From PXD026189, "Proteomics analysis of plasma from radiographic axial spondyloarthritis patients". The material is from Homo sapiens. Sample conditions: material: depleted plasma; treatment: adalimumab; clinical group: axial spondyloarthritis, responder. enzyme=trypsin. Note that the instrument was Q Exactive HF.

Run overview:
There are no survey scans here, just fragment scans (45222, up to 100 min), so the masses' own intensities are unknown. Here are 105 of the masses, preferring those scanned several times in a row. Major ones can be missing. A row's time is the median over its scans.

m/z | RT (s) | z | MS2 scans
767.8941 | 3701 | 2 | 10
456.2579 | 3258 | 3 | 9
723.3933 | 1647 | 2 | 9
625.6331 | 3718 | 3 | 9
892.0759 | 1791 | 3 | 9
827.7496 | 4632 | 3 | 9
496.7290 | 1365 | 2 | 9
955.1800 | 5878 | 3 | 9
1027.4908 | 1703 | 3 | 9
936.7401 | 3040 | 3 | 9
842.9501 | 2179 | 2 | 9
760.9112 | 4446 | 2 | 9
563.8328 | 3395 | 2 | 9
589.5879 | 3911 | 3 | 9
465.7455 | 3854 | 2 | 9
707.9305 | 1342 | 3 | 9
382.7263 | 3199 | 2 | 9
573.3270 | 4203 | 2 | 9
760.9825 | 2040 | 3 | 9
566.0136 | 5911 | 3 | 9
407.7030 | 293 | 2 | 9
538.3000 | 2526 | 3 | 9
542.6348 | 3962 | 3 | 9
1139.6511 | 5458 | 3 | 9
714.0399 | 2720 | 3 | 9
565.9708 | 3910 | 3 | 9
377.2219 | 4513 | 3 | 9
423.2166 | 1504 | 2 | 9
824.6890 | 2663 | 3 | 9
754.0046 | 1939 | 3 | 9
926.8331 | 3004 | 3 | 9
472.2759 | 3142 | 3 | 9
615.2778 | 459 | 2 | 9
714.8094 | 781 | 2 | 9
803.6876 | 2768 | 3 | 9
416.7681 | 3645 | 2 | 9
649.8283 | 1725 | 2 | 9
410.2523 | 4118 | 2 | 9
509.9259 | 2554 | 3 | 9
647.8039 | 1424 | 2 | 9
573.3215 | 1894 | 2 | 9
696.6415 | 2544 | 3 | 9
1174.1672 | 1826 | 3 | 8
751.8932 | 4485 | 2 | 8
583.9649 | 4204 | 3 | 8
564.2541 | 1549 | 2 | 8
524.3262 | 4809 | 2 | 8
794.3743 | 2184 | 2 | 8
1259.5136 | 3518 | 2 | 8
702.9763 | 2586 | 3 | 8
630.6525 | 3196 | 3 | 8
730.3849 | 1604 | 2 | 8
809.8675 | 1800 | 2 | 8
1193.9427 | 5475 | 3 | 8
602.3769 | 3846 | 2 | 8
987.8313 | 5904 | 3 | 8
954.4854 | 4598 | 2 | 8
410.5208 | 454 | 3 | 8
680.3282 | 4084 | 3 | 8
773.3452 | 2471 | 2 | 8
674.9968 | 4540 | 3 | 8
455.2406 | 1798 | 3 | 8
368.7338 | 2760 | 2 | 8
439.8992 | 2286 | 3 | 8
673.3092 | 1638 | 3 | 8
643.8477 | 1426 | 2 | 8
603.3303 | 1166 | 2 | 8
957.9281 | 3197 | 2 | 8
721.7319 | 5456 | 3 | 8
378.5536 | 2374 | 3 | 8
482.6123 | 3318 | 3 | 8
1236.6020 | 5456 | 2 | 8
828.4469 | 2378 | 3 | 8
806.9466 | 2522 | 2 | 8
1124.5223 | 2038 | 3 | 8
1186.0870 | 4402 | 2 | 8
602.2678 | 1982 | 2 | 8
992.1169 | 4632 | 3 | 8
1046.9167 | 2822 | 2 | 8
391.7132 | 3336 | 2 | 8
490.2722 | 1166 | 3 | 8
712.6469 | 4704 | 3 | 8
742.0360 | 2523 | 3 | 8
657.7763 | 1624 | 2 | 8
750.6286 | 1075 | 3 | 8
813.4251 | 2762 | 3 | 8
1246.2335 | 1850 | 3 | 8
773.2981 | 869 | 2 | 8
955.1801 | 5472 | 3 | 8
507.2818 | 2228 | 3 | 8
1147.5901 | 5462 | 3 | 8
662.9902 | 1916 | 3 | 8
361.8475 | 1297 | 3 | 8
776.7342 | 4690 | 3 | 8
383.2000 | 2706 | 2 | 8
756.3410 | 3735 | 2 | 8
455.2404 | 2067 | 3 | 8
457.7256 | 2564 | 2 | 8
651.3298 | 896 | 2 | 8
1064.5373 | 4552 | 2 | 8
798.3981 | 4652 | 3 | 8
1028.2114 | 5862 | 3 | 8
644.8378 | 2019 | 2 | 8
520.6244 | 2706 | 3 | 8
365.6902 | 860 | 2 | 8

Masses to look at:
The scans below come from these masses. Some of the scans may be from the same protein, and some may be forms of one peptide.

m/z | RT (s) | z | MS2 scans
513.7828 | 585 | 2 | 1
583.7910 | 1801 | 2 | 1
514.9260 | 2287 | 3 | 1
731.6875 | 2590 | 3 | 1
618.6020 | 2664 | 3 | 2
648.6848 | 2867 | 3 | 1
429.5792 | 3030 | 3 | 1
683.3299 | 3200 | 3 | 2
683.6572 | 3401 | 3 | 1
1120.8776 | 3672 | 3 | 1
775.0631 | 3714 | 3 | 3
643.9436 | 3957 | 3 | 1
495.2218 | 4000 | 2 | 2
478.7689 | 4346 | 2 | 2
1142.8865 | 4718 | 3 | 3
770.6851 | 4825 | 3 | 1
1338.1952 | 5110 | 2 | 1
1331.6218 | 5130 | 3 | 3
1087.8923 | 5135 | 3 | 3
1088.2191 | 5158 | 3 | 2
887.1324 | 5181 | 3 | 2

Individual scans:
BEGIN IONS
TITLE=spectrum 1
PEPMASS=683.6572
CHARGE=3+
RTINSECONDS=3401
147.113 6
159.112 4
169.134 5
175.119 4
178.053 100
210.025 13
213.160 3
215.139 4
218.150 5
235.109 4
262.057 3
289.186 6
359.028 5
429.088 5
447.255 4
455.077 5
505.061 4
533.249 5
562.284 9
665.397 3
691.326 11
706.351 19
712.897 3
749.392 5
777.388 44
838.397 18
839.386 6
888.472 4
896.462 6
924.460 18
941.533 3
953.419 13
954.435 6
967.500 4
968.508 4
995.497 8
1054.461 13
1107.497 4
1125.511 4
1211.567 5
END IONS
Possible peptides:
  RLYGSEAFATDFQ[+0.9840]DSAAAK: 0.99
Fragment assignments: 147.113 (y1), 218.150 (y2), 289.186 (y3), 447.255 (y5), 562.284 (y6), 691.326 (y7), 706.351 (b6), 749.392 (a7), 777.388 (b7), 838.397 (y8), 896.462 (a8), 924.460 (b8), 953.419 (y9), 967.500 (a9), 968.508 (a9 iso1), 995.497 (b9), 1054.461 (y10), 1107.497 (y11-H2O), 1125.511 (y11), 1211.567 (b11)

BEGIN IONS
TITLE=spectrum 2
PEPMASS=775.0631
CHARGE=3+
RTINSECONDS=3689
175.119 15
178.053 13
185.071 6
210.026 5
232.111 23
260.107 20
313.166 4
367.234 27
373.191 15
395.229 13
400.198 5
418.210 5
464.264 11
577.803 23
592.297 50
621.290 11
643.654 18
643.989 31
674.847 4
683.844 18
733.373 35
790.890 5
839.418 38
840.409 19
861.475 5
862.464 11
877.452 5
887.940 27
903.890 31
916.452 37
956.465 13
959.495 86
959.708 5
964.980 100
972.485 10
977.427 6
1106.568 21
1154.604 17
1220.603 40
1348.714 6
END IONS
Possible peptides:
  [-17.0265]-QLGLPGPPDVPDHAAYHPFRR: 0.99
Fragment assignments: 175.119 (y1), 367.234 (a4), 395.229 (b4), 577.803 (y9^2+), 621.290 (internal PPDVPD), 674.847 (y11-H2O^2+), 683.844 (y11^2+), 733.373 (y12^2+), 790.890 (y13^2+), 839.418 (y14^2+), 887.940 (y15^2+), 916.452 (y16^2+), 956.465 (y17-NH3^2+), 964.980 (y17^2+), 1106.568 (y20^2+), 1154.604 (y9)

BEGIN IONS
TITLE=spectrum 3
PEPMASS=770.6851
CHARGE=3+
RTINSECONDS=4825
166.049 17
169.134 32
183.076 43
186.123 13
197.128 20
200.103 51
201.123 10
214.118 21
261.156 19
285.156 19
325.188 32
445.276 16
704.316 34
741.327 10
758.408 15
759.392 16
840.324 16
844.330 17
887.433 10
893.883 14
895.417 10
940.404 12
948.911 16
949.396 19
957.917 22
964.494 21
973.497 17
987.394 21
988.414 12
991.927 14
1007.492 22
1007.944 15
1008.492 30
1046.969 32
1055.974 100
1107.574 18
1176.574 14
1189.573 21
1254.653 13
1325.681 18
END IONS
Possible peptides:
  AQPVQVAEGSEPDGFWEALGGK + a potassium ion in place of a proton (+37.956 Da) (site open): 0.40
  another sequence or form: 0.60
Fragment assignments: 169.134 (internal PV-CO), 183.076 (b2-NH3), 186.123 (y2-H2O), 197.128 (internal PV), 200.103 (b2), 261.156 (y3), 325.188 (internal QPV), 445.276 (y5), 704.316 (y20^3+), 893.883 (y17^2+), 948.911 (y18-H2O^2+), 949.396 (y18-NH3^2+), 957.917 (y18^2+), 964.494 (y9), 1046.969 (y20-H2O^2+), 1055.974 (y20^2+), 1176.574 (y11)

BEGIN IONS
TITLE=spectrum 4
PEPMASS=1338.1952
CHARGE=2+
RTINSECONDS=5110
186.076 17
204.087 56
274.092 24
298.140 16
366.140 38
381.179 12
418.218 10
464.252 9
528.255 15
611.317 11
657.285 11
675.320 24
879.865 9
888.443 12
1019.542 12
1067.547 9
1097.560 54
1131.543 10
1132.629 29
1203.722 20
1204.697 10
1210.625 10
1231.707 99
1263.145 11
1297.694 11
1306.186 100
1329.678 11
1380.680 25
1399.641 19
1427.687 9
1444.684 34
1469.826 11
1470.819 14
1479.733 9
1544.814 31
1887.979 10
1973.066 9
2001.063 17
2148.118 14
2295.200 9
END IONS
Possible peptides:
  FNRPFLMIIVPTDTQNIFFM[+15.9949]SK: 0.90
Fragment assignments: 381.179 (y3), 418.218 (b3), 464.252 (y4-CH4SO), 528.255 (y4), 611.317 (y5-CH4SO), 657.285 (internal PTDTQN), 675.320 (y5), 888.443 (b7-H2O), 1019.542 (b8), 1067.547 (y9-CH4SO), 1131.543 (y9), 1132.629 (b9), 1231.707 (b10), 1306.186 (prec-CH4SO^2+), 1329.678 (prec-NH3^2+), 1380.680 (y12-CH4SO), 1444.684 (y12), 1544.814 (b13), 1887.979 (b16), 1973.066 (a17), 2001.063 (b17), 2148.118 (b18), 2295.200 (b19)

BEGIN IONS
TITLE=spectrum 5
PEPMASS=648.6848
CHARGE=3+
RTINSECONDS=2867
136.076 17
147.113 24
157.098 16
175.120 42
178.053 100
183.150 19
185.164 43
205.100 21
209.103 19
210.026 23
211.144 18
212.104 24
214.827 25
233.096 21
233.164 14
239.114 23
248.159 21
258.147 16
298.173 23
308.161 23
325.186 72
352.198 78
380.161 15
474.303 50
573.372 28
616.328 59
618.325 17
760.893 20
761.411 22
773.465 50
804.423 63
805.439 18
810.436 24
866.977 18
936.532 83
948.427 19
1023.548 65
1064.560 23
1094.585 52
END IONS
Possible peptides:
  NPLVW[+3.9949]VHASPEHVVVTR: 0.85
  another sequence or form: 0.15
Fragment assignments: 175.120 (y1), 183.150 (internal PL-CO), 209.103 (internal HA), 211.144 (internal PL), 212.104 (b2), 308.161 (b3-NH3), 325.186 (b3), 474.303 (y4), 573.372 (y5), 616.328 (y11^2+), 760.893 (y13^2+), 810.436 (y14^2+), 866.977 (y15^2+), 936.532 (y8), 1023.548 (y9), 1094.585 (y10)

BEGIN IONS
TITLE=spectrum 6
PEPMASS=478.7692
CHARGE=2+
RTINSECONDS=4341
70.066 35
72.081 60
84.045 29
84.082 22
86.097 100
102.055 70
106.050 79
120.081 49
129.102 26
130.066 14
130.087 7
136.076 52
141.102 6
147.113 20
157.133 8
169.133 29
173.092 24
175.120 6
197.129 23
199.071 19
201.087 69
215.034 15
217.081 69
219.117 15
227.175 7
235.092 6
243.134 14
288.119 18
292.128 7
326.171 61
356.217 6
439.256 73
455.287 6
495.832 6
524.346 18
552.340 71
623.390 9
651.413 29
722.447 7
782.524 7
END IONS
Possible peptides:
  PVELLVAES: 0.99
Fragment assignments: 70.066 (imm P), 72.081 (imm V), 84.045 (imm E-H2O), 86.097 (imm L/I), 102.055 (imm E), 106.050 (y1), 169.133 (a2), 173.092 (internal AE-CO), 197.129 (b2), 201.087 (internal AE), 217.081 (y2-H2O), 227.175 (internal LL), 235.092 (y2), 243.134 (internal EL), 288.119 (y3-H2O), 326.171 (b3), 356.217 (internal ELL), 439.256 (b4), 455.287 (internal VELL), 524.346 (a5), 552.340 (b5), 651.413 (b6), 722.447 (b7)

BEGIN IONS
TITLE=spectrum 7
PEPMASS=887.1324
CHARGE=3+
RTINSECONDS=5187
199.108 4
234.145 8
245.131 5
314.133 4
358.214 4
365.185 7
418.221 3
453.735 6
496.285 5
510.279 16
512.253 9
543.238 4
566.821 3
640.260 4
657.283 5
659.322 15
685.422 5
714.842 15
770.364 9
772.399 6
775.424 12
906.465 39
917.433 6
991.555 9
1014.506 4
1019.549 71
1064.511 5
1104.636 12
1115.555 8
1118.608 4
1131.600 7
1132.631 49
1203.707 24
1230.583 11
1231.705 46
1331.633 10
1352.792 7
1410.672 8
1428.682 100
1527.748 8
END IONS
Compared with scan 4, this peptide measures about 16.00 Da lighter. Shared peaks include scan 4's b3, b8, b9 and b10. Moved by the same mass: scan 4's y3 to 365.185, y4 to 512.253, y5 to 659.322, y9 to 1115.555, y12 to 1428.682.
Possible peptides:
  FNRPFLMIIVPTDTQNIFFMSK: 0.99
Fragment assignments: 199.108 (internal PT), 234.145 (y2), 245.131 (internal PF), 314.133 (internal PTD), 358.214 (internal PFL), 365.185 (y3), 418.221 (b3), 453.735 (b7^2+), 510.279 (b8^2+), 512.253 (y4), 543.238 (internal PTDTQ), 566.821 (b9^2+), 657.283 (internal PTDTQN), 659.322 (y5), 714.842 (y12^2+), 772.399 (y6), 775.424 (b6), 906.465 (b7), 991.555 (a8), 1014.506 (y8), 1019.549 (b8), 1104.636 (a9), 1115.555 (y9), 1132.631 (b9), 1203.707 (a10), 1230.583 (y10), 1231.705 (b10), 1331.633 (y11), 1410.672 (y12-H2O), 1428.682 (y12), 1527.748 (y13)

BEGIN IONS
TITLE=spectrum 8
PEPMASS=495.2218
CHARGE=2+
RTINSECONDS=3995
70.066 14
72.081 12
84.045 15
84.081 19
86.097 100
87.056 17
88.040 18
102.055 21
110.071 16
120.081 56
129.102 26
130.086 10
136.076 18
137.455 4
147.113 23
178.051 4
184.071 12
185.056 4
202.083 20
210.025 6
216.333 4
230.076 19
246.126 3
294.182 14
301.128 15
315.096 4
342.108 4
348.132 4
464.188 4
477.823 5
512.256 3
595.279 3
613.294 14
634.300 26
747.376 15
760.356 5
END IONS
Possible peptides:
  NDFTW[+31.9898]FK: 0.90
Fragment assignments: 84.081 (imm K-NH3), 87.056 (a1), 88.040 (imm D), 120.081 (imm F), 129.102 (y1-H2O), 130.086 (y1-NH3), 147.113 (y1), 202.083 (a2), 230.076 (b2), 294.182 (y2), 512.256 (y3), 595.279 (y4-H2O), 613.294 (y4), 760.356 (y5)

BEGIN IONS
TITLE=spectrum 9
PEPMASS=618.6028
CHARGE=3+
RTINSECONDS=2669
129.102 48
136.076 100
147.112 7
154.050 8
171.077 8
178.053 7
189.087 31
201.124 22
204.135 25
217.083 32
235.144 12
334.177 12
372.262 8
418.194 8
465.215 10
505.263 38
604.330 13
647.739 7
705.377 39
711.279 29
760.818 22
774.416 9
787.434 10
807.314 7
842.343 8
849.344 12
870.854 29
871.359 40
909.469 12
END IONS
Possible peptides:
  LGYVTADGETSGSITC[+57.0215]GK plus a calcium ion in place of two protons (+37.947 Da), site not determined: 0.40
  another sequence or form: 0.60
Fragment assignments: 129.102 (y1-H2O), 136.076 (imm Y), 147.112 (y1), 204.135 (y2), 334.177 (b3), 465.215 (y4), 711.279 (y14^2+), 760.818 (y15^2+), 842.343 (y16^2+), 870.854 (y17^2+), 871.359 (y17^2+ iso1)

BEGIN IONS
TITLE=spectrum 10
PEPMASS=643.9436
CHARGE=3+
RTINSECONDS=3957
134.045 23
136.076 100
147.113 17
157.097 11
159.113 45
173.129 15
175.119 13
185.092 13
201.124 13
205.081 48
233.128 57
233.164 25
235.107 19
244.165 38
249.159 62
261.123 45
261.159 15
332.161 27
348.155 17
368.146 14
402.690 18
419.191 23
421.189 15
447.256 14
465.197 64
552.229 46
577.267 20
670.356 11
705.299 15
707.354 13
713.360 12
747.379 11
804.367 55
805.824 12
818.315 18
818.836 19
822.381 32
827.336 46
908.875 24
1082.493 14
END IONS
Possible peptides:
  LYGSEAFATDFQDSAAAK with a calcium ion in place of two protons (+37.947 Da); the site is not settled: 0.40
  another sequence or form: 0.60
Fragment assignments: 136.076 (imm Y), 147.113 (y1), 201.124 (y2-NH3), 249.159 (a2), 447.256 (y5), 818.836 (y16-NH3^2+), 827.336 (y16^2+), 908.875 (y17^2+)

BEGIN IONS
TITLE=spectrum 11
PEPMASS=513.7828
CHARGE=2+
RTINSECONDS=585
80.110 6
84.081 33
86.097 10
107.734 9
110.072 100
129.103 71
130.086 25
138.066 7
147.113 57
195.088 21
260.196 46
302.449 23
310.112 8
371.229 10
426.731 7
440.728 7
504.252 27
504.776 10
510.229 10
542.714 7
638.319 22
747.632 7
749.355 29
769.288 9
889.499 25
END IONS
Possible peptides:
  HGDSLKEIK: 0.99
Fragment assignments: 84.081 (imm K-NH3), 86.097 (imm L/I), 110.072 (imm H), 129.103 (y1-H2O), 130.086 (y1-NH3), 147.113 (y1), 195.088 (b2), 260.196 (y2), 310.112 (b3), 371.229 (y3-H2O), 440.728 (b8^2+), 504.776 (prec-H2O^2+), 510.229 (b5), 638.319 (b6), 749.355 (b7-H2O), 889.499 (y8)

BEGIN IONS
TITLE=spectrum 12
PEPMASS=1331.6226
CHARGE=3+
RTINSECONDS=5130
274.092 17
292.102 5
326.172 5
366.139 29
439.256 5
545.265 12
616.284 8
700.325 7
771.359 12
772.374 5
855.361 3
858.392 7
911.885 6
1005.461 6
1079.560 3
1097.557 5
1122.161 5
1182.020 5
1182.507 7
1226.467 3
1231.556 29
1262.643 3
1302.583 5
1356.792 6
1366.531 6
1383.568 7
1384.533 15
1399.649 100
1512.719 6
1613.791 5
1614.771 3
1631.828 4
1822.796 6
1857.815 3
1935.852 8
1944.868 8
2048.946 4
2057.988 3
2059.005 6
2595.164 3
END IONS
Possible peptides:
  LHDNQ[+0.9840]N[+0.9840]GWSGDSAPVELILSDETLPAPEFSPEPESGR: 0.40
  LHDN[+0.9840]QN[+0.9840]GWSGDSAPVELILSDETLPAPEFSPEPESGR: 0.35
  LHDN[+0.9840]Q[+0.9840]NGWSGDSAPVELILSDETLPAPEFSPEPESGR: 0.05
  another sequence or form: 0.20
Localization is not certain.
Fragment assignments for the first candidate: 326.172 (internal PVE), 439.256 (internal PVEL), 545.265 (y5), 616.284 (y11^2+), 700.325 (y13^2+), 771.359 (y7), 855.361 (b16^2+), 858.392 (y8), 911.885 (b17^2+), 1005.461 (y9), 1182.020 (b22-NH3^2+), 1226.467 (b11), 1231.556 (y11), 1302.583 (y12), 1366.531 (b13-H2O), 1384.533 (b13), 1399.649 (y13), 1512.719 (y14), 1613.791 (y15), 1822.796 (b17), 1857.815 (y17), 1935.852 (b18), 1944.868 (y18), 2048.946 (b19), 2057.988 (y19), 2059.005 (y19 iso1)

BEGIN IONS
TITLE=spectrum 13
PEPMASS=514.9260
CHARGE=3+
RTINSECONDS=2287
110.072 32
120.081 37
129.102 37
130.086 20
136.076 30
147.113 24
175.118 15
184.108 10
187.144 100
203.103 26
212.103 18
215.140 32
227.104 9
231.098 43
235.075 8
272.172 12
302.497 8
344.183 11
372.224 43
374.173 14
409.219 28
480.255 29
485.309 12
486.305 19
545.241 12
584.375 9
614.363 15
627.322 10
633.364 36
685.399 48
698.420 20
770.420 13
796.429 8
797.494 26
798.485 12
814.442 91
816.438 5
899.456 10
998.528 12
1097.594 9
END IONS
Possible peptides:
  PNSM[+15.9949]VVEHPEFLK: 0.99
Fragment assignments: 110.072 (imm H), 120.081 (imm F), 129.102 (y1-H2O), 130.086 (y1-NH3), 147.113 (y1), 184.108 (a2), 212.103 (b2), 374.173 (internal PEF), 545.241 (b5), 633.364 (y5), 770.420 (y6), 899.456 (y7), 998.528 (y8), 1097.594 (y9)

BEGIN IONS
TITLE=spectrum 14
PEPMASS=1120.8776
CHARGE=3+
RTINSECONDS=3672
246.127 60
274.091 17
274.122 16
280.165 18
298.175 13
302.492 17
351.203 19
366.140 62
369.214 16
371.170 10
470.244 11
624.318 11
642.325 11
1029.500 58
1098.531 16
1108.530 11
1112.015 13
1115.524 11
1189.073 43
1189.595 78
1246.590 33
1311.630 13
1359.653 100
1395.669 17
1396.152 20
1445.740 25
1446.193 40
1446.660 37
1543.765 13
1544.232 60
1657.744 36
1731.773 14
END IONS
Possible peptides:
  C[+57.0215]LPVTAPEN[+0.9840]GKIVSSAMEPDREYHFGQAVR selected as M+1: 0.40
  C[+57.0215]LPVTAPEN[+0.9840]GKIVSSAMEPDREYHFGQ[+0.9840]AVR: 0.10
  C[+57.0215]LPVTAPENGKIVSSAMEPDREYHFGQ[+0.9840]AVR selected as M+1: 0.05
  another sequence or form: 0.45
Deamidation and a 13C precursor both add about 1 Da.
Fragment assignments for the first candidate: 246.127 (a2), 274.122 (b2), 280.165 (internal PVT-H2O), 298.175 (internal PVT), 369.214 (internal PVTA), 371.170 (b3), 470.244 (b4), 624.318 (b6-H2O), 642.325 (b6), 1029.500 (y28^3+), 1189.073 (y21^2+), 1246.590 (y22^2+), 1359.653 (y24^2+), 1543.765 (y28^2+)

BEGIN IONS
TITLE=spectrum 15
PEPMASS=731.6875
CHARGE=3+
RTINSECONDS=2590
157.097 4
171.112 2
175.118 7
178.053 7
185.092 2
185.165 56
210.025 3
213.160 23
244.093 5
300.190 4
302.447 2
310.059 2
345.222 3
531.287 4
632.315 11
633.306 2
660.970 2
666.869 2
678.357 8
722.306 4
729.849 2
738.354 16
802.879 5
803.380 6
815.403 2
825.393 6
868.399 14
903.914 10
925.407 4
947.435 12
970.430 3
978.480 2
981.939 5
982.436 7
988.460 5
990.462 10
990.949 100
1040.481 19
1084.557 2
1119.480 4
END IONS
Possible peptides:
  IVSSAMEPDREYHFGQ[+0.9840]AVR: 0.95
Fragment assignments: 171.112 (internal AV), 175.118 (y1), 185.165 (a2), 213.160 (b2), 300.190 (b3), 345.222 (y3), 531.287 (y5), 632.315 (y10^2+), 660.970 (y17^3+), 678.357 (y6), 729.849 (y12-NH3^2+), 738.354 (y12^2+), 802.879 (y13^2+), 803.380 (y13^2+ iso1), 815.403 (b8), 868.399 (y14^2+), 903.914 (y15^2+), 947.435 (y16^2+), 978.480 (y8), 981.939 (y17-H2O^2+), 982.436 (y17-NH3^2+), 990.949 (y17^2+), 1040.481 (y18^2+)

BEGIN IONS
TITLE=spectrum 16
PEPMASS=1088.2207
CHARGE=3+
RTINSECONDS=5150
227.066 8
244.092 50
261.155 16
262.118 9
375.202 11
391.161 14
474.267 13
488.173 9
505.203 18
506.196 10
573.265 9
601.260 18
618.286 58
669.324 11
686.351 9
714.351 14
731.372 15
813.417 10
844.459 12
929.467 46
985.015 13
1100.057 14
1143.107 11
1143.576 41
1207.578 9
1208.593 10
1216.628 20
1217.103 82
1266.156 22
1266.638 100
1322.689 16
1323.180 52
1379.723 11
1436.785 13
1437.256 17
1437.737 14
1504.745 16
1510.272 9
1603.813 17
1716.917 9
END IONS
Possible peptides:
  DQFNLIVFSTEATQ[+0.9840]WRPSLVPASAENVNK: 0.75
  another sequence or form: 0.25
Fragment assignments: 227.066 (b2-NH3), 244.092 (b2), 261.155 (y2), 262.118 (internal FN), 375.202 (internal FNL), 391.161 (b3), 474.267 (y4), 488.173 (b4-NH3), 505.203 (b4), 601.260 (b5-NH3), 618.286 (b5), 714.351 (b6-NH3), 731.372 (b6), 813.417 (b7-NH3), 929.467 (y9), 985.015 (y18^2+), 1100.057 (y20^2+), 1143.576 (y21^2+), 1208.593 (y22-NH3^2+), 1217.103 (y22^2+), 1266.638 (y23^2+), 1323.180 (y24^2+), 1379.723 (y25^2+), 1510.272 (y27^2+)

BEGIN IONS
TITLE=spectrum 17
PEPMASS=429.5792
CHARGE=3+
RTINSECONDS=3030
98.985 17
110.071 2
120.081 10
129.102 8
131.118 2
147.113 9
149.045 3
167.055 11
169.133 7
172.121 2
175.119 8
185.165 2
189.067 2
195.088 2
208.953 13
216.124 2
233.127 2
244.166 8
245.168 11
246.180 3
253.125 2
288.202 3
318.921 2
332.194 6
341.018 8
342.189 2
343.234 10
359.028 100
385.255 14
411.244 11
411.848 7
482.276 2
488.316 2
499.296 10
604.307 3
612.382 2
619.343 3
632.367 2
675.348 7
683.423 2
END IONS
Possible peptides:
  KGEW[+3.9949]VALNPLR: 0.85
  another sequence or form: 0.15
Fragment assignments: 175.119 (y1), 253.125 (b4^2+), 288.202 (y2), 385.255 (y3), 482.276 (y4-NH3), 499.296 (y4), 604.307 (b5), 612.382 (y5), 675.348 (b6), 683.423 (y6)

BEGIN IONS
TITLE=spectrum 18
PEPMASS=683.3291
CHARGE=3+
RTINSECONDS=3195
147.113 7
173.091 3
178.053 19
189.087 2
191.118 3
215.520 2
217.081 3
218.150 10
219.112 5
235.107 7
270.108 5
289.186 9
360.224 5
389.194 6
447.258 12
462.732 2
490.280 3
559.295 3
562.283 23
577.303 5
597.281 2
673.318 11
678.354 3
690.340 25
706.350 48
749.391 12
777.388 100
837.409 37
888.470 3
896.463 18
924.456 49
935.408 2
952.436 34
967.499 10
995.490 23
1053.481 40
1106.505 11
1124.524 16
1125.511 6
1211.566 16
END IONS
Against scan 1, this peptide measures about 0.98 Da lighter. Shared peaks include that scan's b8, b9, b11, y1, y2, y3, y5 and y6. Shifted by that mass: scan 1's y7 to 690.340, y8 to 837.409, y9 to 952.436, y10 to 1053.481, y11 to 1124.524.
Possible peptides:
  RLYGSEAFATDFQDSAAAK: 0.99
Fragment assignments: 147.113 (y1), 173.091 (internal AT), 189.087 (internal SE-CO), 191.118 (internal AF-CO), 217.081 (internal SE), 218.150 (y2), 219.112 (internal AF), 289.186 (y3), 360.224 (y4), 389.194 (b7^2+), 447.258 (y5), 462.732 (b8^2+), 490.280 (b4), 559.295 (b5-H2O), 562.283 (y6), 577.303 (b5), 597.281 (b11-H2O^2+), 673.318 (y7-NH3), 678.354 (a6), 690.340 (y7), 706.350 (b6), 749.391 (a7), 777.388 (b7), 837.409 (y8), 896.463 (a8), 924.456 (b8), 935.408 (y9-NH3), 952.436 (y9), 967.499 (a9), 995.490 (b9), 1053.481 (y10), 1106.505 (y11-H2O), 1124.524 (y11), 1211.566 (b11)

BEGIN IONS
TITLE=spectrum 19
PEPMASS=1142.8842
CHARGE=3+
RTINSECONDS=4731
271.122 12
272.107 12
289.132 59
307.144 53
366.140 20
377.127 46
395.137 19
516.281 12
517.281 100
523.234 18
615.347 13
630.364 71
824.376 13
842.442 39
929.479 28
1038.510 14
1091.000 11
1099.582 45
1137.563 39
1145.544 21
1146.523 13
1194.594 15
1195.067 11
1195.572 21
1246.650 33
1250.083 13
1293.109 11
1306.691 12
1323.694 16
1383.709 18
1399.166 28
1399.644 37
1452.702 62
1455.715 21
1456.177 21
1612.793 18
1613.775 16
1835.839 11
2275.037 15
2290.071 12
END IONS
Possible peptides:
  FSC[+57.0215]KPGFTIVGPNSVQ[+0.9840]C[+57.0215]YHFGLSPDLPIC[+57.0215]K: 0.85
  FSC[+57.0215]KPGFTIVGPN[+0.9840]SVQC[+57.0215]YHFGLSPDLPIC[+57.0215]K: 0.10
Localization is not certain.
Fragment assignments for the first candidate: 289.132 (y2-H2O), 307.144 (y2), 377.127 (b3-H2O), 395.137 (b3), 516.281 (internal PGFTI), 517.281 (y4), 523.234 (b4), 615.347 (internal PGFTIV), 630.364 (y5), 824.376 (b7), 842.442 (y7), 929.479 (y8), 1038.510 (b9), 1091.000 (b19^2+), 1099.582 (y10), 1137.563 (b10), 1145.544 (y20^2+), 1194.594 (b11), 1195.067 (y21^2+), 1195.572 (y21^2+ iso1), 1246.650 (y11), 1293.109 (b23^2+), 1383.709 (y12), 1452.702 (y26^2+), 1835.839 (y15), 2290.071 (y20)

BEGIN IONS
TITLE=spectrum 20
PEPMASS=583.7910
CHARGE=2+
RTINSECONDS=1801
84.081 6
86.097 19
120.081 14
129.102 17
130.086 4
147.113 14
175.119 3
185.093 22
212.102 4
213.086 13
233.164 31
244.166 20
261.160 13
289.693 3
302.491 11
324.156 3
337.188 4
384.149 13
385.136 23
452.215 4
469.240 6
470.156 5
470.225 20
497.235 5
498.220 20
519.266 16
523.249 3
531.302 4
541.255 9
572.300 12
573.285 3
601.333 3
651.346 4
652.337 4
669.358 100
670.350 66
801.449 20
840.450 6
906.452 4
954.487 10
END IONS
Possible peptides:
  DPN[+0.9840]GLPPEAQK: 0.60
  DPNGLPPEAQ[+0.9840]K: 0.20
  another sequence or form: 0.20
Localization is not certain.
Fragment assignments for the first candidate: 84.081 (imm K-NH3), 86.097 (imm L/I), 129.102 (y1-H2O), 130.086 (y1-NH3), 147.113 (y1), 185.093 (a2), 213.086 (b2), 324.156 (internal PPE), 385.136 (b4), 469.240 (y9-NH3^2+), 470.225 (a5), 498.220 (b5), 523.249 (internal PPEAQ), 572.300 (y5), 651.346 (y6-H2O), 652.337 (y6-NH3), 669.358 (y6), 954.487 (y9)

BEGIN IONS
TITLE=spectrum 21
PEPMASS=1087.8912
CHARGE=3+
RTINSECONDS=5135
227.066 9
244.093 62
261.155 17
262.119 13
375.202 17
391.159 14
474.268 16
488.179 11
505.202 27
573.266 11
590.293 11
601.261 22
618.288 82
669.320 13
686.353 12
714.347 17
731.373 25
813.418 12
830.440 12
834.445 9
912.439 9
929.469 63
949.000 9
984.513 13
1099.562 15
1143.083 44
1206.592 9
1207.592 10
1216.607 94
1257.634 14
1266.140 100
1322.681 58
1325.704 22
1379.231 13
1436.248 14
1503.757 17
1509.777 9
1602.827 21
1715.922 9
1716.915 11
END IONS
Possible peptides:
  DQFNLIVFSTEATQWRPSLVPASAENVNK: 0.99
Fragment assignments: 227.066 (b2-NH3), 244.093 (b2), 261.155 (y2), 262.119 (internal FN), 375.202 (internal FNL), 391.159 (b3), 474.268 (y4), 488.179 (b4-NH3), 505.202 (b4), 590.293 (a5), 601.261 (b5-NH3), 618.288 (b5), 714.347 (b6-NH3), 731.373 (b6), 813.418 (b7-NH3), 830.440 (b7), 834.445 (y15^2+), 912.439 (y9-NH3), 929.469 (y9), 949.000 (y17^2+), 984.513 (y18^2+), 1099.562 (y20^2+), 1143.083 (y21^2+), 1207.592 (y22-H2O^2+), 1216.607 (y22^2+), 1257.634 (y23-NH3^2+), 1266.140 (y23^2+), 1322.681 (y24^2+), 1325.704 (y13), 1379.231 (y25^2+), 1436.248 (y26^2+), 1509.777 (y27^2+)

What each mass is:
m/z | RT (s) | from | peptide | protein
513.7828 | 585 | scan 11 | HGDSLKEIK | KRT2 (or a close relative), a contaminant
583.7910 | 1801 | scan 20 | DPN[+0.9840]GLPPEAQK (uncertain) | RBP4, if the peptide is right
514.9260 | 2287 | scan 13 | PNSM[+15.9949]VVEHPEFLK | GSN
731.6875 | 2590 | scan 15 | IVSSAMEPDREYHFGQ[+0.9840]AVR | CFH
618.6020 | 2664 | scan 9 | LGYVTADGETSGSITC[+57.0215]GK with a calcium ion in place of two protons (+37.947 Da) (unlocalised) (only a guess) | CFH, if the peptide is right
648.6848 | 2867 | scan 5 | NPLVW[+3.9949]VHASPEHVVVTR | ITIH4
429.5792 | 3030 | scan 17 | KGEW[+3.9949]VALNPLR | CFH
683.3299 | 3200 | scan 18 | RLYGSEAFATDFQDSAAAK | SERPINA3
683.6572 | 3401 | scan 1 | RLYGSEAFATDFQ[+0.9840]DSAAAK | SERPINA3
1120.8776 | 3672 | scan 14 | C[+57.0215]LPVTAPEN[+0.9840]GKIVSSAMEPDREYHFGQAVR selected as M+1 (only a guess) | CFH, if the peptide is right
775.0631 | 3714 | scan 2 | [-17.0265]-QLGLPGPPDVPDHAAYHPFRR | ITIH4
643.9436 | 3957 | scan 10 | LYGSEAFATDFQDSAAAK plus a calcium ion in place of two protons (+37.947 Da), site not determined (only a guess) | SERPINA3, if the peptide is right
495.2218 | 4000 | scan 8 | NDFTW[+31.9898]FK | CFH
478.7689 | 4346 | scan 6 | PVELLVAES | A1BG
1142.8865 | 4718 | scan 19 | FSC[+57.0215]KPGFTIVGPNSVQ[+0.9840]C[+57.0215]YHFGLSPDLPIC[+57.0215]K (site uncertain) | CFH
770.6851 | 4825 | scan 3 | AQPVQVAEGSEPDGFWEALGGK plus a potassium ion in place of a proton (+37.956 Da), site not determined (only a guess) | GSN, if the peptide is right
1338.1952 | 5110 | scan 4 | FNRPFLMIIVPTDTQNIFFM[+15.9949]SK | SERPINA3
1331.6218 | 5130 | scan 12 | LHDNQ[+0.9840]N[+0.9840]GWSGDSAPVELILSDETLPAPEFSPEPESGR (site uncertain) | A1BG
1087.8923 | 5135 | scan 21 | DQFNLIVFSTEATQWRPSLVPASAENVNK | ITIH4
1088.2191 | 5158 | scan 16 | DQFNLIVFSTEATQ[+0.9840]WRPSLVPASAENVNK (uncertain) | ITIH4, if the peptide is right
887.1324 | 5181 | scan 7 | FNRPFLMIIVPTDTQNIFFMSK | SERPINA3

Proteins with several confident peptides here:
- Scans 1, 4, 7 and 18: 2 peptides of Alpha-1-antichymotrypsin (SERPINA3, P01011). These scans cover residues 159-177 and 395-416 of its 423 residues. Scan 10 may belong here too.
- Scans 2, 5 and 21: 3 peptides of Inter-alpha-trypsin inhibitor heavy chain H4 (ITIH4, Q14624). These scans cover residues 308-336, 669-689 and 789-805 of its 930 residues. Scan 16 may belong here too.
- Scans 6 and 12: 2 peptides of Alpha-1B-glycoprotein (A1BG, P04217). These scans cover residues 283-319 and 487-495 of its 495 residues.
- Scans 8, 15, 17 and 19: 4 peptides of Complement factor H (CFH, P08603). These scans cover residues 68-78, 157-175, 521-527 and 595-624 of its 1231 residues. Scans 9 and 14 may belong here too.